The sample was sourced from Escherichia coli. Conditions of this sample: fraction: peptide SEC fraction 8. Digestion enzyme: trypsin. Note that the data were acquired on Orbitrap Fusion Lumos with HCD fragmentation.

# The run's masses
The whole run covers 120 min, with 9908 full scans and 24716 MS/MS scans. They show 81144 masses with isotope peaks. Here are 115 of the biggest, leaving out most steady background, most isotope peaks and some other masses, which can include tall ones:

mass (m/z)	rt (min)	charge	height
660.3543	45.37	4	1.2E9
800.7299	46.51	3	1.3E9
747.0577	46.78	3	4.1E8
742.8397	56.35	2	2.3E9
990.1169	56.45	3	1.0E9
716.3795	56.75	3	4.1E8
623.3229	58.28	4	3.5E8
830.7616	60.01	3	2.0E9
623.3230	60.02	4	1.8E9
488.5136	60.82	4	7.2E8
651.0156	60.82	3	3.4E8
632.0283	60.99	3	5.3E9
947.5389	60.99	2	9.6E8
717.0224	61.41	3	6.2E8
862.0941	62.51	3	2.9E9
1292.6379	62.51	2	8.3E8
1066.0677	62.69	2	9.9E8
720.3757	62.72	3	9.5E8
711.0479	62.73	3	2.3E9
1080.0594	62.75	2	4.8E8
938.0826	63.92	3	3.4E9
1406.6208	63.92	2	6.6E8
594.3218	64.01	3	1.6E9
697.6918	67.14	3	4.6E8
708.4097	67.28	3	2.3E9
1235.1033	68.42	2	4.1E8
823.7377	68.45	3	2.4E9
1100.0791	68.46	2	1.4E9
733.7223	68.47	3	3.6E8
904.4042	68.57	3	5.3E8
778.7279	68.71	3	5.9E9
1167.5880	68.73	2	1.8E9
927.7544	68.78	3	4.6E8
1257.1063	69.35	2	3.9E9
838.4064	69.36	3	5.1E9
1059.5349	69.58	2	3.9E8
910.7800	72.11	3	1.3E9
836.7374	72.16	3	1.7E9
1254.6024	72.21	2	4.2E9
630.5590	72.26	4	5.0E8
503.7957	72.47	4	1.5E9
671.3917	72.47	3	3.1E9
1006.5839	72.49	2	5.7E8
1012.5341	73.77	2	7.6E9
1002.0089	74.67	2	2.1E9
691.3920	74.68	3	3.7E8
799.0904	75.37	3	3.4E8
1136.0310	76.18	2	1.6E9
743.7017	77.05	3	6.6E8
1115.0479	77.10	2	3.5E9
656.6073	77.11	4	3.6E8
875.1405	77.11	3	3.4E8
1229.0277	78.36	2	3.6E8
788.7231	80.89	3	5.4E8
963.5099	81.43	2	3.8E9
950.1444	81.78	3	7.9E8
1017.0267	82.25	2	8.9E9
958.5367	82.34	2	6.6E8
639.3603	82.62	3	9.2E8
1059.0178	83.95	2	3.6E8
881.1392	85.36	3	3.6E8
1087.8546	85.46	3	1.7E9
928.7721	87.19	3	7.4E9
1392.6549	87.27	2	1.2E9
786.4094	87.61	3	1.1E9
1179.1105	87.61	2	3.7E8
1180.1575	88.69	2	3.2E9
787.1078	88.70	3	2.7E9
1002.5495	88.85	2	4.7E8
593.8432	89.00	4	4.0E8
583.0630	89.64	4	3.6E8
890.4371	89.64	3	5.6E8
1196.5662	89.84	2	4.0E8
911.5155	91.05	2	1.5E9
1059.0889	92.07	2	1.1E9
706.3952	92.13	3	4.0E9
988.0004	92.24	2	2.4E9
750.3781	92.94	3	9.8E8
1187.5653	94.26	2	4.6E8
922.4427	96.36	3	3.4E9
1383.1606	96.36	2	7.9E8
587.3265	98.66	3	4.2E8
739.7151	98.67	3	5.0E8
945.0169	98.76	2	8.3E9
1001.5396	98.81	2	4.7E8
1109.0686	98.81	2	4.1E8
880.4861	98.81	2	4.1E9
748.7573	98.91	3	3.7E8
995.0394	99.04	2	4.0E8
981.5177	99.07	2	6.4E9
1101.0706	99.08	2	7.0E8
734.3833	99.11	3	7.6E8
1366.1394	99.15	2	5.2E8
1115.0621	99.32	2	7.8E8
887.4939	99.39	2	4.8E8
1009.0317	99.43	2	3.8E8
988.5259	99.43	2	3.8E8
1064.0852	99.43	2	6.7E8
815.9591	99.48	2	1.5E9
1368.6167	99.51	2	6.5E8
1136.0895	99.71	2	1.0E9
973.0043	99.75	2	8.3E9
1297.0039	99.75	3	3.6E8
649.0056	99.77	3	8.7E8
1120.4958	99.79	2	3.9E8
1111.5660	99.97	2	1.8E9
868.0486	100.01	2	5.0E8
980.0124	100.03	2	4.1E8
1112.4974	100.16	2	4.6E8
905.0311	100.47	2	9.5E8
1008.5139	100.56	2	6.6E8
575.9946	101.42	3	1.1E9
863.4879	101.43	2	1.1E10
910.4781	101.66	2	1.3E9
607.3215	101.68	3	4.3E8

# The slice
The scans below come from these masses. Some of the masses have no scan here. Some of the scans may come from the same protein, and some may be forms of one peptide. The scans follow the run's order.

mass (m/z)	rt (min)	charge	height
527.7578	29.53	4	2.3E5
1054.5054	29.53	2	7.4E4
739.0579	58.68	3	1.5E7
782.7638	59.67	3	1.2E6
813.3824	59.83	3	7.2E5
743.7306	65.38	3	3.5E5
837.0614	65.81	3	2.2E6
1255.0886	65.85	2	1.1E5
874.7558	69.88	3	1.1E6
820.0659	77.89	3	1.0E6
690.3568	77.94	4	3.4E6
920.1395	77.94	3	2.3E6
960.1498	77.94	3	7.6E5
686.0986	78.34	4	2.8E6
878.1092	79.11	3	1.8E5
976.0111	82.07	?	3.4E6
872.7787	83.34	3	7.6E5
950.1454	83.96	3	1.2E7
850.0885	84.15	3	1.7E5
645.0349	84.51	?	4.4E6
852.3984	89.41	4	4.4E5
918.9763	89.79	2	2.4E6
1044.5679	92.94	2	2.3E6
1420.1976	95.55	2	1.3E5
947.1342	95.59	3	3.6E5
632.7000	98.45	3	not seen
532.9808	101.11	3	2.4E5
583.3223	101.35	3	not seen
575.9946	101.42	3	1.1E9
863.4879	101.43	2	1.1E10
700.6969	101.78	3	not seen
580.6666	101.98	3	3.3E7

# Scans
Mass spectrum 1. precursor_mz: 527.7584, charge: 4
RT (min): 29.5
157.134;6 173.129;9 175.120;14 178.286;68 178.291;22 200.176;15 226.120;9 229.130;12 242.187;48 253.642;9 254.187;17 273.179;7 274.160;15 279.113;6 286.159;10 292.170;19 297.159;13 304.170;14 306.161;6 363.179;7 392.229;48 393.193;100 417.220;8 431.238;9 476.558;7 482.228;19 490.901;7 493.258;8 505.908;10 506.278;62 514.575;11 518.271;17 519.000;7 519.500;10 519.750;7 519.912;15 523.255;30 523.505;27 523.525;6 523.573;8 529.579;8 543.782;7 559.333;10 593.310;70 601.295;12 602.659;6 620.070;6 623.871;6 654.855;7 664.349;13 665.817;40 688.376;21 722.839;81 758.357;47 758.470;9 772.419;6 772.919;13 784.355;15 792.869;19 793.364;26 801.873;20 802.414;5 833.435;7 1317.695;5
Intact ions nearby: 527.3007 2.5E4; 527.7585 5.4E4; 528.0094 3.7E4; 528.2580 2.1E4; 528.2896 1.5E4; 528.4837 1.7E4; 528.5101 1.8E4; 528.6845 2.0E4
Peak assignments: 175.120 -> y1, 306.161 -> y2, 393.193 -> y3, 506.278 -> y4, 253.642 -> y4^2+, 593.310 -> y5, 297.159 -> y5^2+, 664.349 -> y6, 226.120 -> b2, 363.179 -> b3, 493.258 -> b8^2+, 543.782 -> b9^2+, 601.295 -> b10^2+, 665.817 -> b11^2+, 722.839 -> b12^2+, 482.228 -> b12^3+, 758.357 -> b13^2+, 505.908 -> b13^3+, 801.873 -> b14^2+, 792.869 -> b14-18^2+, 793.364 -> b14-17^2+, 523.255 -> prec-18^4+, 523.505 -> prec-17^4+
Peptide call: PQHVIC[+57.0215]HLTDENASISMR, 99%
Source protein: DNA-directed RNA polymerase subunit alpha (rpoA, P0A7Z6)

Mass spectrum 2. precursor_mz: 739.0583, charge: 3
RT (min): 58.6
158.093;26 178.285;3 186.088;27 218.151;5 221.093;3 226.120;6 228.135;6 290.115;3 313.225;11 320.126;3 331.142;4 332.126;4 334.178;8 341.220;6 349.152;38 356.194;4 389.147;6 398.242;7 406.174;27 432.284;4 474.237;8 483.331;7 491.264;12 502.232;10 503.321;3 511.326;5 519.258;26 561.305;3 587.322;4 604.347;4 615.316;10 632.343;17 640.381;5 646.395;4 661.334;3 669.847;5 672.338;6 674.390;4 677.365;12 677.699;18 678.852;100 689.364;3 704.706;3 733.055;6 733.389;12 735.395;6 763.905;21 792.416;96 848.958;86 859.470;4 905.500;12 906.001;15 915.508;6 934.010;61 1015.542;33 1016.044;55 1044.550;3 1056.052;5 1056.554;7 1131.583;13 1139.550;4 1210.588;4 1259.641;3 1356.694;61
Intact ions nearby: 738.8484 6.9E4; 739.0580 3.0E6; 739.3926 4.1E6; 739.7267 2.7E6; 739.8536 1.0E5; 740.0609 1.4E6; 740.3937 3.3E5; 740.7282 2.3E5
Peak assignments: 218.151 -> y2, 432.284 -> y4, 503.321 -> y5, 640.381 -> y6, 915.508 -> y8, 1044.550 -> y9, 1131.583 -> y10, 1259.641 -> y11, 1356.694 -> y12, 678.852 -> y12^2+, 735.395 -> y13^2+, 763.905 -> y14^2+, 792.416 -> y15^2+, 848.958 -> y16^2+, 905.500 -> y17^2+, 934.010 -> y18^2+, 1015.542 -> y19^2+, 677.365 -> y19^3+, 186.088 -> b2, 349.152 -> b3, 406.174 -> b4, 519.258 -> b5, 632.343 -> b6, 689.364 -> b7, 859.470 -> b9, 313.225 -> y3-18, 669.847 -> y12-18^2+, 331.142 -> b3-18, 332.126 -> b3-17, 389.147 -> b4-17, 502.232 -> b5-17, 615.316 -> b6-17, 672.338 -> b7-17, 158.093 -> a2, 491.264 -> a5, 604.347 -> a6, 733.055 -> prec-18^3+, 733.389 -> prec-17^3+, 221.093 -> int YG, 226.120 -> int PQ, 228.135 -> int LGG, 334.178 -> int YGI, 341.220 -> int GILG, 677.699 -> y19^3+ iso1, 906.001 -> y17^2+ iso1, 1016.044 -> y19^2+ iso1
Peptide call: NAYGILGGIPQSEFQHATIAK, 99%
Source protein: Inducible lysine decarboxylase (cadA, P0A9H4)

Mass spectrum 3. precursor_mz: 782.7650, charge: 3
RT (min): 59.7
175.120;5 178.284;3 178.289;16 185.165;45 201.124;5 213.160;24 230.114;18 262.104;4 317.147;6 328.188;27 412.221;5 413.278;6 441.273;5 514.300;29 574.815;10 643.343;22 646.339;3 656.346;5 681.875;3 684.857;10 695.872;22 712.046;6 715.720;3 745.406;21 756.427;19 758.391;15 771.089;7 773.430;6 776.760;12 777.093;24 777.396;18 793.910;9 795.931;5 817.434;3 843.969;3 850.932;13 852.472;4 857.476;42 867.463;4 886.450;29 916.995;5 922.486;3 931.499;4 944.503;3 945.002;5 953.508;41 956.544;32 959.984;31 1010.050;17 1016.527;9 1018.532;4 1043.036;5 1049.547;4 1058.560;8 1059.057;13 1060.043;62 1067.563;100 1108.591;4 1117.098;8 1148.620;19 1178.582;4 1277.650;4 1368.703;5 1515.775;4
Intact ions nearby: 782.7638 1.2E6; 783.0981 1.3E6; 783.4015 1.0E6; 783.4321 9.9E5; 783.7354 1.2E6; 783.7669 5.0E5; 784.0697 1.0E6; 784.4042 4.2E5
Peak assignments: 175.120 -> y1, 514.300 -> y4, 643.343 -> y5, 756.427 -> y6, 857.476 -> y7, 956.544 -> y8, 953.508 -> y17^2+, 1010.050 -> y18^2+, 1067.563 -> y19^2+, 712.046 -> y19^3+, 1117.098 -> y20^2+, 213.160 -> b2, 328.188 -> b3, 441.273 -> b4, 695.872 -> b13^2+, 745.406 -> b14^2+, 795.931 -> b15^2+, 852.472 -> b16^2+, 916.995 -> b17^2+, 944.503 -> y17-18^2+, 945.002 -> y17-17^2+, 1058.560 -> y19-18^2+, 1059.057 -> y19-17^2+, 1108.591 -> y20-17^2+, 185.165 -> a2, 413.278 -> a4, 776.760 -> prec-18^3+, 777.093 -> prec-17^3+, 201.124 -> int VT
Peptide call: LVDIEQVSST[-18.0106]HAKVTLEPLER, 80%
Source protein: DNA-directed RNA polymerase subunit alpha (rpoA, P0A7Z6), if the peptide is right

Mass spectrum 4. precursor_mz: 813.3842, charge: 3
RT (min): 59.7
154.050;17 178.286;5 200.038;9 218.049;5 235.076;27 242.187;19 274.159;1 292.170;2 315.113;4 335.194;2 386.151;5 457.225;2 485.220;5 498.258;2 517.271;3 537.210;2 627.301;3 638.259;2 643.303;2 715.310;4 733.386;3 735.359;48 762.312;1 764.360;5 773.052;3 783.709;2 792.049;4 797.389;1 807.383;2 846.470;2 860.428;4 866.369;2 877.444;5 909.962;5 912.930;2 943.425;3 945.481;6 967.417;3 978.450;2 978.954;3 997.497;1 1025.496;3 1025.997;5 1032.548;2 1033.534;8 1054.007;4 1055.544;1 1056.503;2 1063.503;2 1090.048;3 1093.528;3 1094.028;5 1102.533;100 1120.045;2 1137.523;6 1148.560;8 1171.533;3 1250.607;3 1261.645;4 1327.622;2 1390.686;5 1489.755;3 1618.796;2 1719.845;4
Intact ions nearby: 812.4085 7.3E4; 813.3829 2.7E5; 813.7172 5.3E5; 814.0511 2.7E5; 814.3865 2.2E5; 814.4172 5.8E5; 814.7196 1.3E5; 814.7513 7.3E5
Peak assignments: 335.194 -> y3, 498.258 -> y4, 627.301 -> y5, 764.360 -> y6, 877.444 -> y7, 1033.534 -> y9, 517.271 -> y9^2+, 1148.560 -> y10, 1261.645 -> y11, 1390.686 -> y12, 1489.755 -> y13, 1618.796 -> y14, 1719.845 -> y15, 860.428 -> y15^2+, 909.962 -> y16^2+, 945.481 -> y17^2+, 1025.496 -> y18^2+, 1054.007 -> y19^2+, 1102.533 -> y20^2+, 735.359 -> y20^3+, 235.076 -> b2, 1093.528 -> y20-18^2+, 1094.028 -> y20-17^2+, 792.049 -> prec-64^3+, 807.383 -> prec-18^3+, 315.113 -> int PGC[+57.0215], 386.151 -> int PGC[+57.0215]A, 485.220 -> int PGC[+57.0215]AV, 1025.997 -> y18^2+ iso1
Peptide call: SM[+15.9949]PGC[+57.0215]AVTEVEIDGVLHEYSTK, 99%
Source protein: DNA-directed RNA polymerase subunit alpha (rpoA, P0A7Z6)

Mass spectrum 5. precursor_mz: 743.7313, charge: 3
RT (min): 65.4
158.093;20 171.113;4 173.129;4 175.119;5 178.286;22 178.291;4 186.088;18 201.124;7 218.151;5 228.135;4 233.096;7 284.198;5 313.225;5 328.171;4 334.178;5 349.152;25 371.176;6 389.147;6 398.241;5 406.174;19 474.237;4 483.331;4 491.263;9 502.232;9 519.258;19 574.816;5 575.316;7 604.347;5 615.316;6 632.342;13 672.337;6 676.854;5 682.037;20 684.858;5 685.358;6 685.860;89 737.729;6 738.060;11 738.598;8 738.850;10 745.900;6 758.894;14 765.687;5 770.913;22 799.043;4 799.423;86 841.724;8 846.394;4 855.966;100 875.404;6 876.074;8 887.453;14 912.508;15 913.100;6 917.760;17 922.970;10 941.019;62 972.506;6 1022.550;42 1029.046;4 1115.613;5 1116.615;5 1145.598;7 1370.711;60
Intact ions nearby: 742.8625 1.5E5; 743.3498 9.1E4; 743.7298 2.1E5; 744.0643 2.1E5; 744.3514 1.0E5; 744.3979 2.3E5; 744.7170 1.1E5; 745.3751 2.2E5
Peak assignments: 218.151 -> y2, 1145.598 -> y10, 1370.711 -> y12, 685.860 -> y12^2+, 770.913 -> y14^2+, 799.423 -> y15^2+, 855.966 -> y16^2+, 912.508 -> y17^2+, 941.019 -> y18^2+, 1022.550 -> y19^2+, 682.037 -> y19^3+, 186.088 -> b2, 349.152 -> b3, 406.174 -> b4, 519.258 -> b5, 632.342 -> b6, 201.124 -> y2-17, 313.225 -> y3-18, 676.854 -> y12-18^2+, 389.147 -> b4-17, 502.232 -> b5-17, 615.316 -> b6-17, 672.337 -> b7-17, 158.093 -> a2, 491.263 -> a5, 604.347 -> a6, 737.729 -> prec-18^3+, 738.060 -> prec-17^3+, 171.113 -> int GI, 228.135 -> int LGG, 284.198 -> int GIL, 334.178 -> int YGI
Peptide call: NAYGILGGIPQSE[+14.0157]FQHATIAK, 35%
Source protein: Inducible lysine decarboxylase (cadA, P0A9H4), if the peptide is right

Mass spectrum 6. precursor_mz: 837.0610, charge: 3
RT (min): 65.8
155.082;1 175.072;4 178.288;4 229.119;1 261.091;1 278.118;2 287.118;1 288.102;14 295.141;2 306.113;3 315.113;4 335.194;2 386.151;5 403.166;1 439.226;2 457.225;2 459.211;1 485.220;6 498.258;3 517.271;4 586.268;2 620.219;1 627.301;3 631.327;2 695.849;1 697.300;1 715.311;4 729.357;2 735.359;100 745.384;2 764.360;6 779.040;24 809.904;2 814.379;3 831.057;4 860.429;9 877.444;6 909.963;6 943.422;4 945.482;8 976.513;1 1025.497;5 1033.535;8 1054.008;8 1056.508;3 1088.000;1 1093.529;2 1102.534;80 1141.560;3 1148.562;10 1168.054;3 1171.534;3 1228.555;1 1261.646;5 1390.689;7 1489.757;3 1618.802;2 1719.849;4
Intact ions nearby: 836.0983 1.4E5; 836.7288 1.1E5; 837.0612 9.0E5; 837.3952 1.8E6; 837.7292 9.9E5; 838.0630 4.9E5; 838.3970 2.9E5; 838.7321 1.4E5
Compared with scan 4, the neutral mass is about 71.03 Da heavier. Shared peaks include scan 4's y15, y15^2+, y16^2+, y17^2+, y18^2+, y19^2+, y20^2+ and y20^3+. Shifted by that mass: that scan's b2 to 306.113 (b3 here).
Peak assignments: 335.194 -> y3, 498.258 -> y4, 627.301 -> y5, 764.360 -> y6, 877.444 -> y7, 439.226 -> y7^2+, 976.513 -> y8, 1033.535 -> y9, 517.271 -> y9^2+, 1148.562 -> y10, 1261.646 -> y11, 631.327 -> y11^2+, 1390.689 -> y12, 695.849 -> y12^2+, 1489.757 -> y13, 745.384 -> y13^2+, 1618.802 -> y14, 809.904 -> y14^2+, 1719.849 -> y15, 860.429 -> y15^2+, 909.963 -> y16^2+, 945.482 -> y17^2+, 1025.497 -> y18^2+, 1054.008 -> y19^2+, 1102.534 -> y20^2+, 735.359 -> y20^3+, 1168.054 -> y21^2+, 779.040 -> y21^3+, 175.072 -> b2, 306.113 -> b3, 403.166 -> b4, 620.219 -> b6, 1088.000 -> b20^2+, 1093.529 -> y20-18^2+, 288.102 -> b3-18, 278.118 -> a3, 831.057 -> prec-18^3+, 155.082 -> int PG, 229.119 -> int EV, 315.113 -> int PGC[+57.0215], 386.151 -> int PGC[+57.0215]A, 459.211 -> int TEVE, 485.220 -> int PGC[+57.0215]AV, 586.268 -> int PGC[+57.0215]AVT
Peptide call: SSMPGC[+57.0215]AVTEVEIDGVLHEYSTK, 99%
Source protein: DNA-directed RNA polymerase subunit alpha (rpoA, P0A7Z6)

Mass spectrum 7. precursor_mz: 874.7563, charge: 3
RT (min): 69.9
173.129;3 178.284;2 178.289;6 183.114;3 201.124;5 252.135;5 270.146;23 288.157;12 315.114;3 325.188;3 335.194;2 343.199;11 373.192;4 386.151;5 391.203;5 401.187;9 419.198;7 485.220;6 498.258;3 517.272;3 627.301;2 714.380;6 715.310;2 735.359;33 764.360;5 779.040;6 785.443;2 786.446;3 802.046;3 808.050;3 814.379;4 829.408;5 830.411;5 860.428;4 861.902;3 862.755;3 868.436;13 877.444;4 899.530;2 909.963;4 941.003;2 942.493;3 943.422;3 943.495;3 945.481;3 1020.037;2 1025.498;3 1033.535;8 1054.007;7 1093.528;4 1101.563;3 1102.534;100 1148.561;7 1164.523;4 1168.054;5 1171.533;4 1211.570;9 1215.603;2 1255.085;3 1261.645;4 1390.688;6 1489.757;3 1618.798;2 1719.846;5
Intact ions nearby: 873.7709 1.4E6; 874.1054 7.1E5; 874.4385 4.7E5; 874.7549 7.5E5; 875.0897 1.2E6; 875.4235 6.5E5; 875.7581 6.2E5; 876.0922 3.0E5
Against scan 6, the neutral mass is about 113.09 Da heavier. The peaks in common include scan 6's y15^2+, y16^2+, y17^2+, y18^2+, y19^2+, y20^2+, y21^2+ and y21^3+. Moved by the same mass: that scan's b2 to 288.157 (b3 here), b3 to 419.198 (b4 here).
Peak assignments: 335.194 -> y3, 498.258 -> y4, 627.301 -> y5, 764.360 -> y6, 877.444 -> y7, 1033.535 -> y9, 517.272 -> y9^2+, 1148.561 -> y10, 1261.645 -> y11, 1390.688 -> y12, 1489.757 -> y13, 1618.798 -> y14, 1719.846 -> y15, 860.428 -> y15^2+, 909.963 -> y16^2+, 945.481 -> y17^2+, 1025.498 -> y18^2+, 1054.007 -> y19^2+, 1102.534 -> y20^2+, 1168.054 -> y21^2+, 779.040 -> y21^3+, 1211.570 -> y22^2+, 808.050 -> y22^3+, 1255.085 -> y23^2+, 201.124 -> b2, 288.157 -> b3, 419.198 -> b4, 1093.528 -> y20-18^2+, 183.114 -> b2-18, 270.146 -> b3-18, 401.187 -> b4-18, 173.129 -> a2, 391.203 -> a4, 315.114 -> int PGC[+57.0215], 386.151 -> int PGC[+57.0215]A, 485.220 -> int PGC[+57.0215]AV
Peptide call: LSSMPGC[+57.0215]AVTEVEIDGVLHEYSTK, 99%
Source protein: DNA-directed RNA polymerase subunit alpha (rpoA, P0A7Z6)

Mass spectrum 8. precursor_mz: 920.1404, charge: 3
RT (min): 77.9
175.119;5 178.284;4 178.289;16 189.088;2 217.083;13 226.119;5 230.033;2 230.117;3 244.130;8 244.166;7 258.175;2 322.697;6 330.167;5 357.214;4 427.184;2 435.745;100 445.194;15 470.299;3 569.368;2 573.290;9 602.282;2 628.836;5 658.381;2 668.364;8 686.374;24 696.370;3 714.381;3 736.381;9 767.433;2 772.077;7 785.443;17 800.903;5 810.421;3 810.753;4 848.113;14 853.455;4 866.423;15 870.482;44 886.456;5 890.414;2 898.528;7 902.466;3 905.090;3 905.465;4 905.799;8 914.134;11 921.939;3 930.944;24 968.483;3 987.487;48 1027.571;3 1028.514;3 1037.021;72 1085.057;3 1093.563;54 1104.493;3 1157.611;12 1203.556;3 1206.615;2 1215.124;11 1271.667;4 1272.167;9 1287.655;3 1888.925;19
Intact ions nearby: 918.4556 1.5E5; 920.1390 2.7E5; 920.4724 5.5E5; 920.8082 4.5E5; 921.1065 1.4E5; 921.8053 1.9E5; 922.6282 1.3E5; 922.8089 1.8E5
Peak assignments: 175.119 -> y1, 258.175 -> y4^2+, 322.697 -> y5^2+, 870.482 -> y7, 435.745 -> y7^2+, 628.836 -> y11^2+, 736.381 -> y13^2+, 800.903 -> y14^2+, 866.423 -> y15^2+, 930.944 -> y16^2+, 987.487 -> y17^2+, 1037.021 -> y18^2+, 1093.563 -> y19^2+, 1157.611 -> y20^2+, 1215.124 -> y21^2+, 810.421 -> y21^3+, 1271.667 -> y22^2+, 848.113 -> y22^3+, 886.456 -> y23^3+, 217.083 -> b2, 330.167 -> b3, 445.194 -> b4, 573.290 -> b5, 686.374 -> b6, 785.443 -> b7, 898.528 -> b8, 1027.571 -> b9, 1287.655 -> b11, 1888.925 -> b17, 853.455 -> y7-17, 968.483 -> y8-17, 921.939 -> y16-18^2+, 1028.514 -> y18-17^2+, 1085.057 -> y19-17^2+, 1206.615 -> y21-17^2+, 427.184 -> b4-18, 668.364 -> b6-18, 767.433 -> b7-18, 189.088 -> a2, 658.381 -> a6, 914.134 -> prec-18^3+, 244.130 -> int DK, 357.214 -> int LDK, 470.299 -> int LDKL, 696.370 -> int PEEAIR, 810.753 -> y21^3+ iso1, 1272.167 -> y22^2+ iso1
Peptide call: TDLDKLVIEMETNGTIDPEEAIRR, 99%
Source protein: DNA-directed RNA polymerase subunit alpha (rpoA, P0A7Z6)

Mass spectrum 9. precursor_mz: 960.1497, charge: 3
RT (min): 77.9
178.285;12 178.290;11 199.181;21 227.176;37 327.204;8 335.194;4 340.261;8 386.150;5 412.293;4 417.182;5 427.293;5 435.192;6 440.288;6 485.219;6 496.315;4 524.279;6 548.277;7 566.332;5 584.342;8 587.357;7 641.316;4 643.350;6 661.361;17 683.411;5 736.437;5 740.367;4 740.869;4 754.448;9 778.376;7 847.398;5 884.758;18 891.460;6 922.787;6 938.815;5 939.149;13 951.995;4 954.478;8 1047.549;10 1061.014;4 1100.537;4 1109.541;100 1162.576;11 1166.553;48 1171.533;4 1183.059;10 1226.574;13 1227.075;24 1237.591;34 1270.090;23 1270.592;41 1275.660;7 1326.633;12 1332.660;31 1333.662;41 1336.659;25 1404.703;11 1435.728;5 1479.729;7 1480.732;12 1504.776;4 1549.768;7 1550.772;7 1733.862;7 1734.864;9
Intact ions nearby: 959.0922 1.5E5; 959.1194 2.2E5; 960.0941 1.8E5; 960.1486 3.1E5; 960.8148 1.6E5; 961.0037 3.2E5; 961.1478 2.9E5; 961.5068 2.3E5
Peak assignments: 335.194 -> y3, 641.316 -> y5, 778.376 -> y6, 891.460 -> y7, 1047.549 -> y9, 524.279 -> y9^2+, 1162.576 -> y10, 1275.660 -> y11, 1404.703 -> y12, 1733.862 -> y15, 1061.014 -> y19^2+, 1109.541 -> y20^2+, 1183.059 -> y21^2+, 1226.574 -> y22^2+, 1270.090 -> y23^2+, 1326.633 -> y24^2+, 884.758 -> y24^3+, 227.176 -> b2, 340.261 -> b3, 427.293 -> b4, 661.361 -> b6, 1100.537 -> y20-18^2+, 496.315 -> b5-18, 643.350 -> b6-18, 199.181 -> a2, 938.815 -> prec-64^3+, 954.478 -> prec-17^3+, 386.150 -> int PGC[+57.0215]A, 435.192 -> int LSSM[+15.9949], 485.219 -> int PGC[+57.0215]AV, 939.149 -> prec-64^3+ iso1, 1227.075 -> y22^2+ iso1, 1270.592 -> y23^2+ iso1, 1734.864 -> y15 iso1
Peptide call: ILLSSM[+15.9949]PGC[+57.0215]AVTEVEIDGVLHE[+14.0157]YSTK, 85%
Source protein: DNA-directed RNA polymerase subunit alpha (rpoA, P0A7Z6)

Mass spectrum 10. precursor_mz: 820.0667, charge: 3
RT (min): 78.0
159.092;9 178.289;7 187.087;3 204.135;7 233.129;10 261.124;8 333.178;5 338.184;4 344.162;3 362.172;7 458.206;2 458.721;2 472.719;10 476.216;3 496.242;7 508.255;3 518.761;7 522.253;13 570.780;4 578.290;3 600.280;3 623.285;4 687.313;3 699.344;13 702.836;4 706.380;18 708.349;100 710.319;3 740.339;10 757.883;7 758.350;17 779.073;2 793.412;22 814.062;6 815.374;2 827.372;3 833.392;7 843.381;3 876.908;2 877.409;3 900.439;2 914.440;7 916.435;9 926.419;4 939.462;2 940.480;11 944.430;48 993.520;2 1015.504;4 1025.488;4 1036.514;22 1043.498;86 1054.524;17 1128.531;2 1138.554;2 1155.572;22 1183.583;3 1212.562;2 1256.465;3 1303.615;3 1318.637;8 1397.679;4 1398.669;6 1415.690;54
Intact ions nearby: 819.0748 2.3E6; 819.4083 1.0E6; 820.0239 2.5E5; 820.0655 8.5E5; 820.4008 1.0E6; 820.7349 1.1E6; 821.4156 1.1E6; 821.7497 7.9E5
Peak assignments: 204.135 -> y2, 333.178 -> y3, 496.242 -> y4, 706.380 -> y6, 793.412 -> y7, 940.480 -> y8, 1054.524 -> y9, 1155.572 -> y10, 578.290 -> y10^2+, 1318.637 -> y11, 1415.690 -> y12, 708.349 -> y12^2+, 757.883 -> y13^2+, 338.184 -> b3, 600.280 -> b5, 687.313 -> b6, 344.162 -> b6^2+, 758.350 -> b7, 944.430 -> b8, 472.719 -> b8^2+, 1043.498 -> b9, 522.253 -> b9^2+, 570.780 -> b10^2+, 1303.615 -> b11, 702.836 -> b12^2+, 833.392 -> b14^2+, 876.908 -> b15^2+, 1036.514 -> y9-18, 518.761 -> y9-18^2+, 1138.554 -> y10-17, 1397.679 -> y12-18, 1398.669 -> y12-17, 699.344 -> y12-18^2+, 740.339 -> b7-18, 926.419 -> b8-18, 1025.488 -> b9-18, 916.435 -> b16-18^2+, 1015.504 -> a9, 814.062 -> prec-18^3+, 233.129 -> int PY-28, 261.124 -> int PY, 362.172 -> int PYT, 476.216 -> int PYTN, 623.285 -> int PYTNF, 710.319 -> int PYTNFS, 159.092 -> imm(W), 877.409 -> b15^2+ iso1
Peptide call: SIHFDSAWVPYTNFSPIYEGK, 99%
Source protein: Inducible lysine decarboxylase (cadA, P0A9H4)

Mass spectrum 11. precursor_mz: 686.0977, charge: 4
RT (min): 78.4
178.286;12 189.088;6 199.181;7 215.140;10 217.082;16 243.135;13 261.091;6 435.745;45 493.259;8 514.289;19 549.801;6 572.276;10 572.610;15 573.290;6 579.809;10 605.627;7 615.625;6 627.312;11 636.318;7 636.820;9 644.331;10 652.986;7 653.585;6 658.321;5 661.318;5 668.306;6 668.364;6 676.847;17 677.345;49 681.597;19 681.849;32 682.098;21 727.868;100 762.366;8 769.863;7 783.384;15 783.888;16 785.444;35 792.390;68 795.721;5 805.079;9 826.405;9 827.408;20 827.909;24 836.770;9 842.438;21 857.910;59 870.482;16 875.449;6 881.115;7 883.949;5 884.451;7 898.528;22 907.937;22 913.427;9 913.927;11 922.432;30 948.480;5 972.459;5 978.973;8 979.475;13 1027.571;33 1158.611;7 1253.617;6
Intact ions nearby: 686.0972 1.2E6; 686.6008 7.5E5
Peak assignments: 870.482 -> y7, 435.745 -> y7^2+, 493.259 -> y8^2+, 549.801 -> y9^2+, 677.345 -> y12^2+, 727.868 -> y13^2+, 792.390 -> y14^2+, 857.910 -> y15^2+, 572.276 -> y15^3+, 922.432 -> y16^2+, 978.973 -> y17^2+, 652.986 -> y17^3+, 842.438 -> y22^3+, 217.082 -> b2, 573.290 -> b5, 785.444 -> b7, 898.528 -> b8, 1027.571 -> b9, 514.289 -> b9^2+, 1158.611 -> b10, 579.809 -> b10^2+, 644.331 -> b11^2+, 783.384 -> y14-18^2+, 913.427 -> y16-18^2+, 668.364 -> b6-18, 189.088 -> a2, 681.597 -> prec-18^4+, 681.849 -> prec-17^4+, 215.140 -> int TI, 243.135 -> int IE, 261.091 -> int EM, 572.610 -> y15^3+ iso1, 682.098 -> prec-17^4+ iso1, 783.888 -> y14-18^2+ iso1, 913.927 -> y16-18^2+ iso1, 979.475 -> y17^2+ iso1
Peptide call: TDLDKLVIEMETN[-17.0265]GTIDPEEAIRR, 40%
Source protein: DNA-directed RNA polymerase subunit alpha (rpoA, P0A7Z6), if the peptide is right

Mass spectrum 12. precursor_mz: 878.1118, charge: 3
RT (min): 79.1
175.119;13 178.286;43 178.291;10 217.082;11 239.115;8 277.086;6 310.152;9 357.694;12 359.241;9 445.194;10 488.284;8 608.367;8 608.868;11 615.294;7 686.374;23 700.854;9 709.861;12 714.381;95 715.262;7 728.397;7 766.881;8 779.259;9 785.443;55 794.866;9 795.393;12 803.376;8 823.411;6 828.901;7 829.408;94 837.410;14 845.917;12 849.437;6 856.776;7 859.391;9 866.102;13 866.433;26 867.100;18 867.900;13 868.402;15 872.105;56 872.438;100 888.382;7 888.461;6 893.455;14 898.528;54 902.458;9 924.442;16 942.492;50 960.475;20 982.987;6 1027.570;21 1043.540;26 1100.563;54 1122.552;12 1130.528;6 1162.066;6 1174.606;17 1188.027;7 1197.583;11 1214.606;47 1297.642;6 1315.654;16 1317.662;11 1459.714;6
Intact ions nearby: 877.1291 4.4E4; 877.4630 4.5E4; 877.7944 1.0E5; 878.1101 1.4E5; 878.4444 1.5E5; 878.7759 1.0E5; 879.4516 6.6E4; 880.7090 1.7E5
Compared with scan 8, the neutral mass is about 126.09 Da lighter. The peaks in common include scan 8's b2, b4, b6, b7, b8, b9 and y1. Shifted by that mass, divided by the ion's charge: that scan's y15^2+ to 803.376 (y14^2+ here), y16^2+ to 867.900 (y15^2+ here), y17^2+ to 924.442 (y16^2+ here).
Peak assignments: 175.119 -> y1, 359.241 -> y3, 488.284 -> y4, 714.381 -> y6, 357.694 -> y6^2+, 829.408 -> y7, 942.492 -> y8, 1043.540 -> y9, 1100.563 -> y10, 1214.606 -> y11, 1315.654 -> y12, 803.376 -> y14^2+, 867.900 -> y15^2+, 924.442 -> y16^2+, 217.082 -> b2, 445.194 -> b4, 686.374 -> b6, 785.443 -> b7, 898.528 -> b8, 1027.570 -> b9, 1174.606 -> b10, 1317.662 -> b11, 709.861 -> b12^2+, 766.881 -> b13^2+, 795.393 -> b14^2+, 845.917 -> b15^2+, 902.458 -> b16^2+, 1197.583 -> y11-17, 1297.642 -> y12-18, 794.866 -> y14-17^2+, 859.391 -> y15-17^2+, 700.854 -> b12-18^2+, 837.410 -> b15-17^2+, 893.455 -> b16-18^2+, 856.776 -> prec-64^3+, 872.105 -> prec-18^3+, 872.438 -> prec-17^3+, 277.086 -> int EM[+15.9949], 868.402 -> y15^2+ iso1
Peptide call: TDLDKLVIEM[+15.9949]E[+14.0157]TNGTIDPEEAIR, 90%
Source protein: DNA-directed RNA polymerase subunit alpha (rpoA, P0A7Z6)

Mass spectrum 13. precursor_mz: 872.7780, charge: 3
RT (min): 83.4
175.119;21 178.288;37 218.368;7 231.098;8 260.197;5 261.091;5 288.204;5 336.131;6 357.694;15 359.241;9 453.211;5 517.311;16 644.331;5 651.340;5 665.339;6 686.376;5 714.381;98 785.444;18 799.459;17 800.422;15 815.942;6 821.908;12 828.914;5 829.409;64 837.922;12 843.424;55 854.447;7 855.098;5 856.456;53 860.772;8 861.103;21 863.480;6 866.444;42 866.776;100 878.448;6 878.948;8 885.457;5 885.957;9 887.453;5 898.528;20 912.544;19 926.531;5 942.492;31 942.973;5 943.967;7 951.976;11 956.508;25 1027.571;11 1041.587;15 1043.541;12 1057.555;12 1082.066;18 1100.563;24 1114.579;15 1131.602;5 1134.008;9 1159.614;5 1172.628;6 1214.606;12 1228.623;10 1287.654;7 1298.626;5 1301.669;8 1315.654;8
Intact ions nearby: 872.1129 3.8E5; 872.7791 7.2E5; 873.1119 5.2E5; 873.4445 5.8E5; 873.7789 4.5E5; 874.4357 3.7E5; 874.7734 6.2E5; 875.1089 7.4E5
Relative to scan 12, the neutral mass is about 16.00 Da lighter. The peaks in common include that scan's y6, y6^2+, y7, y8, y9, y10, y11 and y12. Moved by the same mass, divided by the ion's charge: scan 12's b11 to 1301.669, b15^2+ to 837.922.
Peak assignments: 175.119 -> y1, 288.204 -> y2, 359.241 -> y3, 714.381 -> y6, 357.694 -> y6^2+, 829.409 -> y7, 942.492 -> y8, 1043.541 -> y9, 1100.563 -> y10, 1214.606 -> y11, 1315.654 -> y12, 686.376 -> b6, 785.444 -> b7, 898.528 -> b8, 1041.587 -> b9, 1172.628 -> b10, 1301.669 -> b11, 651.340 -> b11^2+, 837.922 -> b15^2+, 951.976 -> b17^2+, 1298.626 -> y12-17, 828.914 -> b15-18^2+, 885.457 -> b16-18^2+, 885.957 -> b16-17^2+, 942.973 -> b17-18^2+, 866.776 -> prec-18^3+, 231.098 -> int ET, 261.091 -> int ME
Peptide call: TDLDKLVIE[+14.0157]METNGTIDPEEAIR, 65% / TD[+14.0157]LDKLVIEMETNGTIDPEEAIR, 15%
Localization is not certain.
Source protein: DNA-directed RNA polymerase subunit alpha (rpoA, P0A7Z6)

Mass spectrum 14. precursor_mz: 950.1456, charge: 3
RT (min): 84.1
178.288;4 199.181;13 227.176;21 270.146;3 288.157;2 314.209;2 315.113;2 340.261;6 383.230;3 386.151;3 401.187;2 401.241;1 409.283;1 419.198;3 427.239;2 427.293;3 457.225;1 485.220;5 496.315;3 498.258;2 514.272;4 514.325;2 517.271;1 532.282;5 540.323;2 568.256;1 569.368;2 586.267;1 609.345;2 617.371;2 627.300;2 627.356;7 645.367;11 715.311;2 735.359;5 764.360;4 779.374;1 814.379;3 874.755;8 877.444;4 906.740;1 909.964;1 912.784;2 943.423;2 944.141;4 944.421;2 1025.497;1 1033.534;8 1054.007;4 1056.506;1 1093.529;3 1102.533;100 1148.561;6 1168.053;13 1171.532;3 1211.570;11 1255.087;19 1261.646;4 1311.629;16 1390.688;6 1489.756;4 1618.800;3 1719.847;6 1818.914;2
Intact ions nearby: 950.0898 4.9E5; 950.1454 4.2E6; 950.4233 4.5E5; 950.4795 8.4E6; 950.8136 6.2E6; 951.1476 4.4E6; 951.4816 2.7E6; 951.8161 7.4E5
Compared with scan 7, this peptide measures about 226.17 Da heavier. Recurring here: scan 7's y15, y16^2+, y18^2+, y19^2+, y20^2+, y21^2+, y22^2+ and y23^2+. Shifted by that mass: scan 7's b2 to 427.293 (b4 here), b3 to 514.325 (b5 here), b4 to 645.367 (b6 here).
Peak assignments: 498.258 -> y4, 627.300 -> y5, 764.360 -> y6, 877.444 -> y7, 1033.534 -> y9, 517.271 -> y9^2+, 1148.561 -> y10, 1261.646 -> y11, 1390.688 -> y12, 1489.756 -> y13, 1618.800 -> y14, 1719.847 -> y15, 1818.914 -> y16, 909.964 -> y16^2+, 1025.497 -> y18^2+, 1054.007 -> y19^2+, 1102.533 -> y20^2+, 1168.053 -> y21^2+, 1211.570 -> y22^2+, 1255.087 -> y23^2+, 1311.629 -> y24^2+, 874.755 -> y24^3+, 227.176 -> b2, 340.261 -> b3, 427.293 -> b4, 514.325 -> b5, 645.367 -> b6, 1093.529 -> y20-18^2+, 409.283 -> b4-18, 496.315 -> b5-18, 627.356 -> b6-18, 199.181 -> a2, 617.371 -> a6, 944.141 -> prec-18^3+, 270.146 -> int LSS-18, 288.157 -> int LSS, 314.209 -> int LLS, 315.113 -> int PGC[+57.0215], 386.151 -> int PGC[+57.0215]A, 401.241 -> int LLSS, 419.198 -> int LSSM, 485.220 -> int PGC[+57.0215]AV, 586.267 -> int PGC[+57.0215]AVT
Peptide call: ILLSSMPGC[+57.0215]AVTEVEIDGVLHEYSTK, 99%
Source protein: DNA-directed RNA polymerase subunit alpha (rpoA, P0A7Z6)

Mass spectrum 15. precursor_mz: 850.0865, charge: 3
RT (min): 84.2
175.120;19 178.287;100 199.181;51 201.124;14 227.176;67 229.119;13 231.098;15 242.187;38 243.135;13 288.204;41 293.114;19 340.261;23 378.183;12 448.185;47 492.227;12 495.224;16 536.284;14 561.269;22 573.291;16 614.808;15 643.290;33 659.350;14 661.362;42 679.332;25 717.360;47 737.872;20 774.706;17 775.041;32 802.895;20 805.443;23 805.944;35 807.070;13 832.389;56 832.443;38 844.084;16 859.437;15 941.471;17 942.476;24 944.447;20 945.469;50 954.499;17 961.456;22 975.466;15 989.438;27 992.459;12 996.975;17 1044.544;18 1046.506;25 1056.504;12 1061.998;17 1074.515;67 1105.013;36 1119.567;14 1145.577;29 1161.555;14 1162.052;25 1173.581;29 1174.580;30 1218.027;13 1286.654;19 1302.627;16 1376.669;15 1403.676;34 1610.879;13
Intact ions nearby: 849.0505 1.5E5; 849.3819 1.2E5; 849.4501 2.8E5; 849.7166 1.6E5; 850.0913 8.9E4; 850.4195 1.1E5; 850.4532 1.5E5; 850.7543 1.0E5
Against scan 9, this peptide measures about 330.19 Da lighter. The peaks in common include scan 9's b2, b3 and b6. Shifted by that mass: that scan's y6 to 448.185 (y3 here), y7 to 561.269 (y4 here), y9 to 717.360 (y6 here), y10 to 832.389 (y7 here), y11 to 945.469 (y8 here).
Peak assignments: 448.185 -> y3, 561.269 -> y4, 717.360 -> y6, 832.389 -> y7, 945.469 -> y8, 1074.515 -> y9, 1173.581 -> y10, 1302.627 -> y11, 1403.676 -> y12, 944.447 -> y17^2+, 227.176 -> b2, 340.261 -> b3, 661.362 -> b6, 975.466 -> b9, 1046.506 -> b10, 1145.577 -> b11, 1119.567 -> b21^2+, 293.114 -> y2-18, 1056.504 -> y9-18, 199.181 -> a2, 844.084 -> prec-18^3+, 201.124 -> int LS, 229.119 -> int EV, 231.098 -> int TE, 243.135 -> int EI, 1174.580 -> y10 iso1
Peptide call: ILLSSM[+15.9949]PGC[+57.0215]AVTEVEIDGVLHEY, 99%
Source protein: DNA-directed RNA polymerase subunit alpha (rpoA, P0A7Z6)

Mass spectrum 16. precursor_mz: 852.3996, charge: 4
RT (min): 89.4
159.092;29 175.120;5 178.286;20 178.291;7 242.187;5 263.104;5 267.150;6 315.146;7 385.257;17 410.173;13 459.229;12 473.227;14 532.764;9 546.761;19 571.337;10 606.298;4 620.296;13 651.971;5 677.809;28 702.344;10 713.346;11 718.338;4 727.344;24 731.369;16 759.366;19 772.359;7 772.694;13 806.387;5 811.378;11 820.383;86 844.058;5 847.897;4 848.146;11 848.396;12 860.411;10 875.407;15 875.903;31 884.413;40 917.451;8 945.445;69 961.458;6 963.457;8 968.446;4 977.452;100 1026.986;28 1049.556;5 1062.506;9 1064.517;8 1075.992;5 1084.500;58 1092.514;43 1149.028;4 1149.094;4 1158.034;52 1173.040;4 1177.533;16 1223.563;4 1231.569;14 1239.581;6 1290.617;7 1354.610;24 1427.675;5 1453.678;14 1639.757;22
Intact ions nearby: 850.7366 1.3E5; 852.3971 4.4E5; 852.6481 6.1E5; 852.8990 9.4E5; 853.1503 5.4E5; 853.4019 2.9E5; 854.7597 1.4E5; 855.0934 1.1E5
Peak assignments: 175.120 -> y1, 385.257 -> y3, 571.337 -> y4, 731.369 -> y5, 860.411 -> y6, 961.458 -> y7, 1062.506 -> y8, 1177.533 -> y9, 1290.617 -> y10, 1427.675 -> y11, 977.452 -> y15^2+, 651.971 -> y15^3+, 1026.986 -> y16^2+, 1084.500 -> y17^2+, 1158.034 -> y18^2+, 772.359 -> y18^3+, 1231.569 -> y19^2+, 702.344 -> b6, 759.366 -> b7, 945.445 -> b8, 473.227 -> b8^2+, 1092.514 -> b9, 546.761 -> b9^2+, 1239.581 -> b10, 620.296 -> b10^2+, 1354.610 -> b11, 677.809 -> b11^2+, 1453.678 -> b12, 727.344 -> b12^2+, 1639.757 -> b13, 820.383 -> b13^2+, 884.413 -> b14^2+, 1173.040 -> b19^2+, 1223.563 -> b20^2+, 968.446 -> y15-18^2+, 1075.992 -> y17-17^2+, 1149.028 -> y18-18^2+, 718.338 -> b12-18^2+, 811.378 -> b13-18^2+, 875.407 -> b14-18^2+, 875.903 -> b14-17^2+, 917.451 -> a8, 1064.517 -> a9, 847.897 -> prec-18^4+, 848.146 -> prec-17^4+, 263.104 -> int FD, 315.146 -> int WQ, 410.173 -> int FFD, 159.092 -> imm(W), 772.694 -> y18^3+ iso1, 848.396 -> prec-17^4+ iso1
Peptide call: LRTESDGWFFDVWQPDHIDTTEC[+57.0215]WPLR, 99%
Source protein: Inducible lysine decarboxylase (cadA, P0A9H4)

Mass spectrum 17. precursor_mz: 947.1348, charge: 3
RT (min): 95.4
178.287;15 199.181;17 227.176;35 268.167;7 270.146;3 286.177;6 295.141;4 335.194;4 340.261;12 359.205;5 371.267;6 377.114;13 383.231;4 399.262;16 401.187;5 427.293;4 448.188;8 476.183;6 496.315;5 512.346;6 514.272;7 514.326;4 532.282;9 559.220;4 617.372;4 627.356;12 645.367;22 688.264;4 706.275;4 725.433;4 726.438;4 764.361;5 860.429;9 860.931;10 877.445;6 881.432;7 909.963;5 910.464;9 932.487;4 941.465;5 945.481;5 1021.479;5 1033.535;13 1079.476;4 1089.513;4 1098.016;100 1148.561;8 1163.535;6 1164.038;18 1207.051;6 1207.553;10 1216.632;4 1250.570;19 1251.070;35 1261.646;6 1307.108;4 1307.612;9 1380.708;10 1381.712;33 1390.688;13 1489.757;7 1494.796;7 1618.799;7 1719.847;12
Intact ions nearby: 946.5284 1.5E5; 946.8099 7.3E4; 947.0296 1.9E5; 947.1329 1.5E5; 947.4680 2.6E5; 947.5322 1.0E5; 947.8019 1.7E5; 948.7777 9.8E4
Compared with scan 14, this peptide measures about 9.03 Da lighter. Recurring here: scan 14's y9, y10, y11, y12, y13, y14, y15 and y16^2+. Shifted by that mass, divided by the ion's charge: that scan's y20^2+ to 1098.016, y21^2+ to 1163.535, y22^2+ to 1207.051, y23^2+ to 1250.570, y24^2+ to 1307.108.
Peak assignments: 335.194 -> y3, 764.361 -> y6, 877.445 -> y7, 1033.535 -> y9, 1148.561 -> y10, 1261.646 -> y11, 1390.688 -> y12, 1489.757 -> y13, 1618.799 -> y14, 1719.847 -> y15, 860.429 -> y15^2+, 909.963 -> y16^2+, 945.481 -> y17^2+, 1098.016 -> y20^2+, 1163.535 -> y21^2+, 1207.051 -> y22^2+, 1250.570 -> y23^2+, 1307.108 -> y24^2+, 227.176 -> b2, 340.261 -> b3, 427.293 -> b4, 514.326 -> b5, 645.367 -> b6, 1021.479 -> b10, 1089.513 -> y20-17^2+, 496.315 -> b5-18, 627.356 -> b6-18, 199.181 -> a2, 617.372 -> a6, 941.465 -> prec-17^3+, 377.114 -> int PGC[+47.9847]A, 476.183 -> int PGC[+47.9847]AV, 860.931 -> y15^2+ iso1, 910.464 -> y16^2+ iso1, 1207.553 -> y22^2+ iso1, 1251.070 -> y23^2+ iso1, 1307.612 -> y24^2+ iso1
Peptide call: ILLSSMPGC[+47.9847]AVTEVEIDGVLHEYSTK, 85%
Source protein: DNA-directed RNA polymerase subunit alpha (rpoA, P0A7Z6)

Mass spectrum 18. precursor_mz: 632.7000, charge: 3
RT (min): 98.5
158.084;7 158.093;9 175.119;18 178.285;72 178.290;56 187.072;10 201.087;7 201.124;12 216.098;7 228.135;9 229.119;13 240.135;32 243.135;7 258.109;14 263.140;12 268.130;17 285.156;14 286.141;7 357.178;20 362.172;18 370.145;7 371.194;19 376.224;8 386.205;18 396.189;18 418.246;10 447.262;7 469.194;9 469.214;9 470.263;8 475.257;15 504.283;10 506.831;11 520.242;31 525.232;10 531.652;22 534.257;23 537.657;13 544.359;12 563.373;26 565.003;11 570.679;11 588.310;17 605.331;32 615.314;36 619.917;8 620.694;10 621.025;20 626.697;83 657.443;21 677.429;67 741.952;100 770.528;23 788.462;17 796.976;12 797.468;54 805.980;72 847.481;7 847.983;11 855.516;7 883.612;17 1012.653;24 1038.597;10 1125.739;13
Peak assignments: 544.359 -> y5, 657.443 -> y6, 770.528 -> y7, 883.612 -> y8, 1012.653 -> y9, 506.831 -> y9^2+, 1125.739 -> y10, 563.373 -> y10^2+, 619.917 -> y11^2+, 677.429 -> y12^2+, 741.952 -> y13^2+, 805.980 -> y14^2+, 537.657 -> y14^3+, 855.516 -> y15^2+, 570.679 -> y15^3+, 187.072 -> b2, 286.141 -> b3, 796.976 -> y14-18^2+, 797.468 -> y14-17^2+, 268.130 -> b3-18, 396.189 -> b4-18, 525.232 -> b5-18, 626.697 -> prec-18^3+, 201.124 -> int DI-28, 228.135 -> int VQ, 229.119 -> int DI, 243.135 -> int LE, 258.109 -> int QE
Peptide call: EGVQEDILEILLNLKGL, 99%
Source protein: DNA-directed RNA polymerase subunit alpha (rpoA, P0A7Z6)

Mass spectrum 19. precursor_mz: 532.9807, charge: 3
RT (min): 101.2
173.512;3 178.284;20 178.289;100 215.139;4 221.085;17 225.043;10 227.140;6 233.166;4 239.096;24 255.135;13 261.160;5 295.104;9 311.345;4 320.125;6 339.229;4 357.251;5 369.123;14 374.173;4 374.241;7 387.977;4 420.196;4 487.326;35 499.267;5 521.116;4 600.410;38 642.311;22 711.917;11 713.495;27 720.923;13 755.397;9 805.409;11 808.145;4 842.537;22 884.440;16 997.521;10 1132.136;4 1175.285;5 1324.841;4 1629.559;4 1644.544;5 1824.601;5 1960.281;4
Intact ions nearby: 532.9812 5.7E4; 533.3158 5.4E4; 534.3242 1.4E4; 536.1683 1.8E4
Peak assignments: 374.241 -> y3, 487.326 -> y4, 600.410 -> y5, 713.495 -> y6, 357.251 -> y6^2+, 842.537 -> y7, 720.923 -> y12^2+, 642.311 -> b6, 755.397 -> b7, 884.440 -> b8, 997.521 -> b9, 711.917 -> y12-18^2+
Peptide call: GVQEDILEILLNLK, 99%
Source protein: DNA-directed RNA polymerase subunit alpha (rpoA, P0A7Z6)

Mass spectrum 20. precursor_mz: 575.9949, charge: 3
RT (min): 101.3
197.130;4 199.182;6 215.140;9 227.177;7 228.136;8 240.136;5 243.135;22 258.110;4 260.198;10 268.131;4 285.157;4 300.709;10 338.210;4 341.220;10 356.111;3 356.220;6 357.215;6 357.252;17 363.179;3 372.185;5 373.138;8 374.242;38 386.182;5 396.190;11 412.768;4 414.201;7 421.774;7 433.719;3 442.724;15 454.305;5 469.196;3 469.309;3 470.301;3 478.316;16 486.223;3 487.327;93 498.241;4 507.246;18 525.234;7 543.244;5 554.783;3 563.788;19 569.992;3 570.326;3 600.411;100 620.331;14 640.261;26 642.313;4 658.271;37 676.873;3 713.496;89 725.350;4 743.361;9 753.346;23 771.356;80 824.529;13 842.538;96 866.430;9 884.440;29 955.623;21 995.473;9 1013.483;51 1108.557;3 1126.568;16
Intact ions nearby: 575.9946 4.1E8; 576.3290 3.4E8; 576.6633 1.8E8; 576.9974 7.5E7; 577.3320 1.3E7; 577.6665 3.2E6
Against scan 19, this peptide measures about 129.04 Da heavier. Shared peaks include scan 19's y3, y4, y5, y6, y6^2+ and y7. Moved by the same mass: that scan's b6 to 771.356 (b7 here), b7 to 884.440 (b8 here), b8 to 1013.483 (b9 here), b9 to 1126.568 (b10 here).
Peak assignments: 260.198 -> y2, 374.242 -> y3, 487.327 -> y4, 600.411 -> y5, 300.709 -> y5^2+, 713.496 -> y6, 357.252 -> y6^2+, 842.538 -> y7, 421.774 -> y7^2+, 955.623 -> y8, 478.316 -> y8^2+, 414.201 -> b4, 543.244 -> b5, 658.271 -> b6, 771.356 -> b7, 884.440 -> b8, 1013.483 -> b9, 1126.568 -> b10, 357.215 -> y3-17, 470.301 -> y4-17, 824.529 -> y7-18, 412.768 -> y7-18^2+, 469.309 -> y8-18^2+, 268.131 -> b3-18, 396.190 -> b4-18, 525.234 -> b5-18, 640.261 -> b6-18, 753.346 -> b7-18, 866.430 -> b8-18, 995.473 -> b9-18, 1108.557 -> b10-18, 743.361 -> a7, 569.992 -> prec-18^3+, 570.326 -> prec-17^3+, 199.182 -> int IL-28, 215.140 -> int LE-28, 227.177 -> int IL, 228.136 -> int VQ, 243.135 -> int LE, 258.110 -> int QE, 285.157 -> int GVQ, 338.210 -> int ILE-18, 341.220 -> int LLN, 356.220 -> int ILE, 373.138 -> int QED, 454.305 -> int ILLN, 486.223 -> int QEDI
Peptide call: EGVQEDILEILLNLK, 99%
Source protein: DNA-directed RNA polymerase subunit alpha (rpoA, P0A7Z6)

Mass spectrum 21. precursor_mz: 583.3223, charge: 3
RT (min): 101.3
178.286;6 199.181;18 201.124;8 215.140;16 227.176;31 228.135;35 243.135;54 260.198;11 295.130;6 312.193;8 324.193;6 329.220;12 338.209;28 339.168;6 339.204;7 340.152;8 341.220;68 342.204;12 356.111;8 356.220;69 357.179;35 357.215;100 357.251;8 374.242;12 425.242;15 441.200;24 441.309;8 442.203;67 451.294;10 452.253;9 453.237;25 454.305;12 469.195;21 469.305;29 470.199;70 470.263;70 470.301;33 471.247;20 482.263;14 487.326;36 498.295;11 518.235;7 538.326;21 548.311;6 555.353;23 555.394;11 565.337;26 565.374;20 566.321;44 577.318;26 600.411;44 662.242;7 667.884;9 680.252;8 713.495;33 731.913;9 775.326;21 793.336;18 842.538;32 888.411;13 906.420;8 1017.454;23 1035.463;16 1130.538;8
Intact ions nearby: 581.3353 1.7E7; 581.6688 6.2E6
Against scan 20, the neutral mass is about 21.98 Da heavier. The peaks in common include that scan's y2, y3, y4, y5, y6, y6^2+ and y7. Shifted by that mass: scan 20's b6 to 680.252, b7 to 793.336, b8 to 906.420, b9 to 1035.463.
Peak assignments: 260.198 -> y2, 374.242 -> y3, 487.326 -> y4, 600.411 -> y5, 713.495 -> y6, 357.251 -> y6^2+, 842.538 -> y7, 667.884 -> y11^2+, 731.913 -> y12^2+, 680.252 -> b6, 793.336 -> b7, 906.420 -> b8, 1035.463 -> b9, 357.215 -> y3-17, 470.301 -> y4-17, 469.305 -> y8-18^2+, 662.242 -> b6-18, 775.326 -> b7-18, 888.411 -> b8-18, 1017.454 -> b9-18, 1130.538 -> b10-18, 577.318 -> prec-18^3+, 338.209 -> int ILE-18, 339.168 -> int VQE-18, 341.220 -> int LLN, 356.220 -> int ILE, 357.179 -> int VQE, 454.305 -> int ILLN
Peptide call: EGVQEDILEILLNLK with a sodium ion in place of a proton (+21.982 Da) (unlocalised), 90%
Source protein: DNA-directed RNA polymerase subunit alpha (rpoA, P0A7Z6)

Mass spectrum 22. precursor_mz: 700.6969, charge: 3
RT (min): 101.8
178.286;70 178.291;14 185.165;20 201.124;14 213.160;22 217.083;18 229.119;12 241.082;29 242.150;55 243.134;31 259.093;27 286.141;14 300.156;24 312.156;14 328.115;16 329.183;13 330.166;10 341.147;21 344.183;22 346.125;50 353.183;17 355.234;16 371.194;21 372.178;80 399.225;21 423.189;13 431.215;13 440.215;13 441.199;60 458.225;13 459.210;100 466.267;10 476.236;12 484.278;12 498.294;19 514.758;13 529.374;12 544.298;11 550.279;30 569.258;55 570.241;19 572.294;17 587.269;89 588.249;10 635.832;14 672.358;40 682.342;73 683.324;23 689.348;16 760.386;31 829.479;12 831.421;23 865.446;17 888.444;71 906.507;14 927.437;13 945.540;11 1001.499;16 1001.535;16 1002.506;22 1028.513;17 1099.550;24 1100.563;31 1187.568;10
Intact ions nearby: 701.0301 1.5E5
Peak assignments: 689.348 -> y6, 760.386 -> y7, 831.421 -> y8, 888.444 -> y9, 1001.535 -> y10, 242.150 -> b2, 355.234 -> b3, 865.446 -> b7, 1028.513 -> b8, 1099.550 -> b9, 300.156 -> int DIA, 329.183 -> int QIS, 1100.563 -> b9 iso1
Peptide call: LQISFFEYALGAAEDIANK, 99%
Source protein: Inducible lysine decarboxylase (cadA, P0A9H4)

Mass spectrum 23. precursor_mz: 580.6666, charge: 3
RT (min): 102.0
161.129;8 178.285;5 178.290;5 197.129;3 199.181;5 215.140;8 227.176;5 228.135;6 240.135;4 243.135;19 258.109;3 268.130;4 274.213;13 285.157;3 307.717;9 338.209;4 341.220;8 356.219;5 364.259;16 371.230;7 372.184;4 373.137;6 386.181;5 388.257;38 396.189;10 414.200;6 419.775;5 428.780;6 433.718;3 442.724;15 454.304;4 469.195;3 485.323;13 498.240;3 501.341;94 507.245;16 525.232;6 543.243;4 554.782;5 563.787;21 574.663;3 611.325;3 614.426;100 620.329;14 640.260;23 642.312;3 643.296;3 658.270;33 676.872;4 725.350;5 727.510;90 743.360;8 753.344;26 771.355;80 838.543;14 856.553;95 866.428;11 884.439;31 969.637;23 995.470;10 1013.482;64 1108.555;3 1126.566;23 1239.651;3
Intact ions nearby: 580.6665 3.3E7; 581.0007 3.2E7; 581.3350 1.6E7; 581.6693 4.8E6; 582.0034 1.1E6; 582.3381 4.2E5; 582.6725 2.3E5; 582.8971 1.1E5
Peak assignments: no assignments
Peptide call: none found

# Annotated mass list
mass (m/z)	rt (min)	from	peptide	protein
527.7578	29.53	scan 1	PQHVIC[+57.0215]HLTDENASISMR	rpoA
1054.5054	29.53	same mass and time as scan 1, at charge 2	PQHVIC[+57.0215]HLTDENASISMR	rpoA
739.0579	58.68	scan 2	NAYGILGGIPQSEFQHATIAK	cadA
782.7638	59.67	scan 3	LVDIEQVSST[-18.0106]HAKVTLEPLER (uncertain)	rpoA, if the peptide is right
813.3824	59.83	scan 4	SM[+15.9949]PGC[+57.0215]AVTEVEIDGVLHEYSTK	rpoA
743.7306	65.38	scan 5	NAYGILGGIPQSE[+14.0157]FQHATIAK (only a guess)	cadA, if the peptide is right
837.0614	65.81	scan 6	SSMPGC[+57.0215]AVTEVEIDGVLHEYSTK	rpoA
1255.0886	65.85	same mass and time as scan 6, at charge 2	SSMPGC[+57.0215]AVTEVEIDGVLHEYSTK	rpoA
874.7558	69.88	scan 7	LSSMPGC[+57.0215]AVTEVEIDGVLHEYSTK	rpoA
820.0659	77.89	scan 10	SIHFDSAWVPYTNFSPIYEGK	cadA
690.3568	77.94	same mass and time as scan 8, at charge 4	TDLDKLVIEMETNGTIDPEEAIRR	rpoA
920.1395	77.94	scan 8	TDLDKLVIEMETNGTIDPEEAIRR	rpoA
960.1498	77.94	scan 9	ILLSSM[+15.9949]PGC[+57.0215]AVTEVEIDGVLHE[+14.0157]YSTK	rpoA
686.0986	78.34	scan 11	TDLDKLVIEMETN[-17.0265]GTIDPEEAIRR (only a guess)	rpoA, if the peptide is right
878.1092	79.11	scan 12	TDLDKLVIEM[+15.9949]E[+14.0157]TNGTIDPEEAIR	rpoA
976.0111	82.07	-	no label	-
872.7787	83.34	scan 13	TDLDKLVIE[+14.0157]METNGTIDPEEAIR (site uncertain)	rpoA
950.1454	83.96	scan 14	ILLSSMPGC[+57.0215]AVTEVEIDGVLHEYSTK	rpoA
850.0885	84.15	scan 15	ILLSSM[+15.9949]PGC[+57.0215]AVTEVEIDGVLHEY	rpoA
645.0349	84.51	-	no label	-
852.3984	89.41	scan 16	LRTESDGWFFDVWQPDHIDTTEC[+57.0215]WPLR	cadA
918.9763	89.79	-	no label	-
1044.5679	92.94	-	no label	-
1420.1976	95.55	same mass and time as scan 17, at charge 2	ILLSSMPGC[+47.9847]AVTEVEIDGVLHEYSTK	rpoA
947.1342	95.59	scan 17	ILLSSMPGC[+47.9847]AVTEVEIDGVLHEYSTK	rpoA
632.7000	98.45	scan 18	EGVQEDILEILLNLKGL	rpoA
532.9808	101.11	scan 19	GVQEDILEILLNLK	rpoA
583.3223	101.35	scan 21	EGVQEDILEILLNLK + a sodium ion in place of a proton (+21.982 Da) (site open)	rpoA
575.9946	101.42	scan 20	EGVQEDILEILLNLK	rpoA
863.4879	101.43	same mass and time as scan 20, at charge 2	EGVQEDILEILLNLK	rpoA
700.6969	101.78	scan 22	LQISFFEYALGAAEDIANK	cadA
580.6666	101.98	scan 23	no label	-

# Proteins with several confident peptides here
- Scans 1, 4, 6, 7, 8, 9, 12, 13, 14, 15, 17, 18, 19, 20 and 21: 11 peptides of DNA-directed RNA polymerase subunit alpha (rpoA, P0A7Z6). These scans cover residues 46-88, 126-143 and 196-219 of its 329 residues. Scans 3 and 11 may belong here too.
- Scans 2, 10, 16 and 22: 4 peptides of Inducible lysine decarboxylase (cadA, P0A9H4). These scans cover residues 98-116, 267-287, 326-346 and 442-468 of its 715 residues. Scan 5 may belong here too.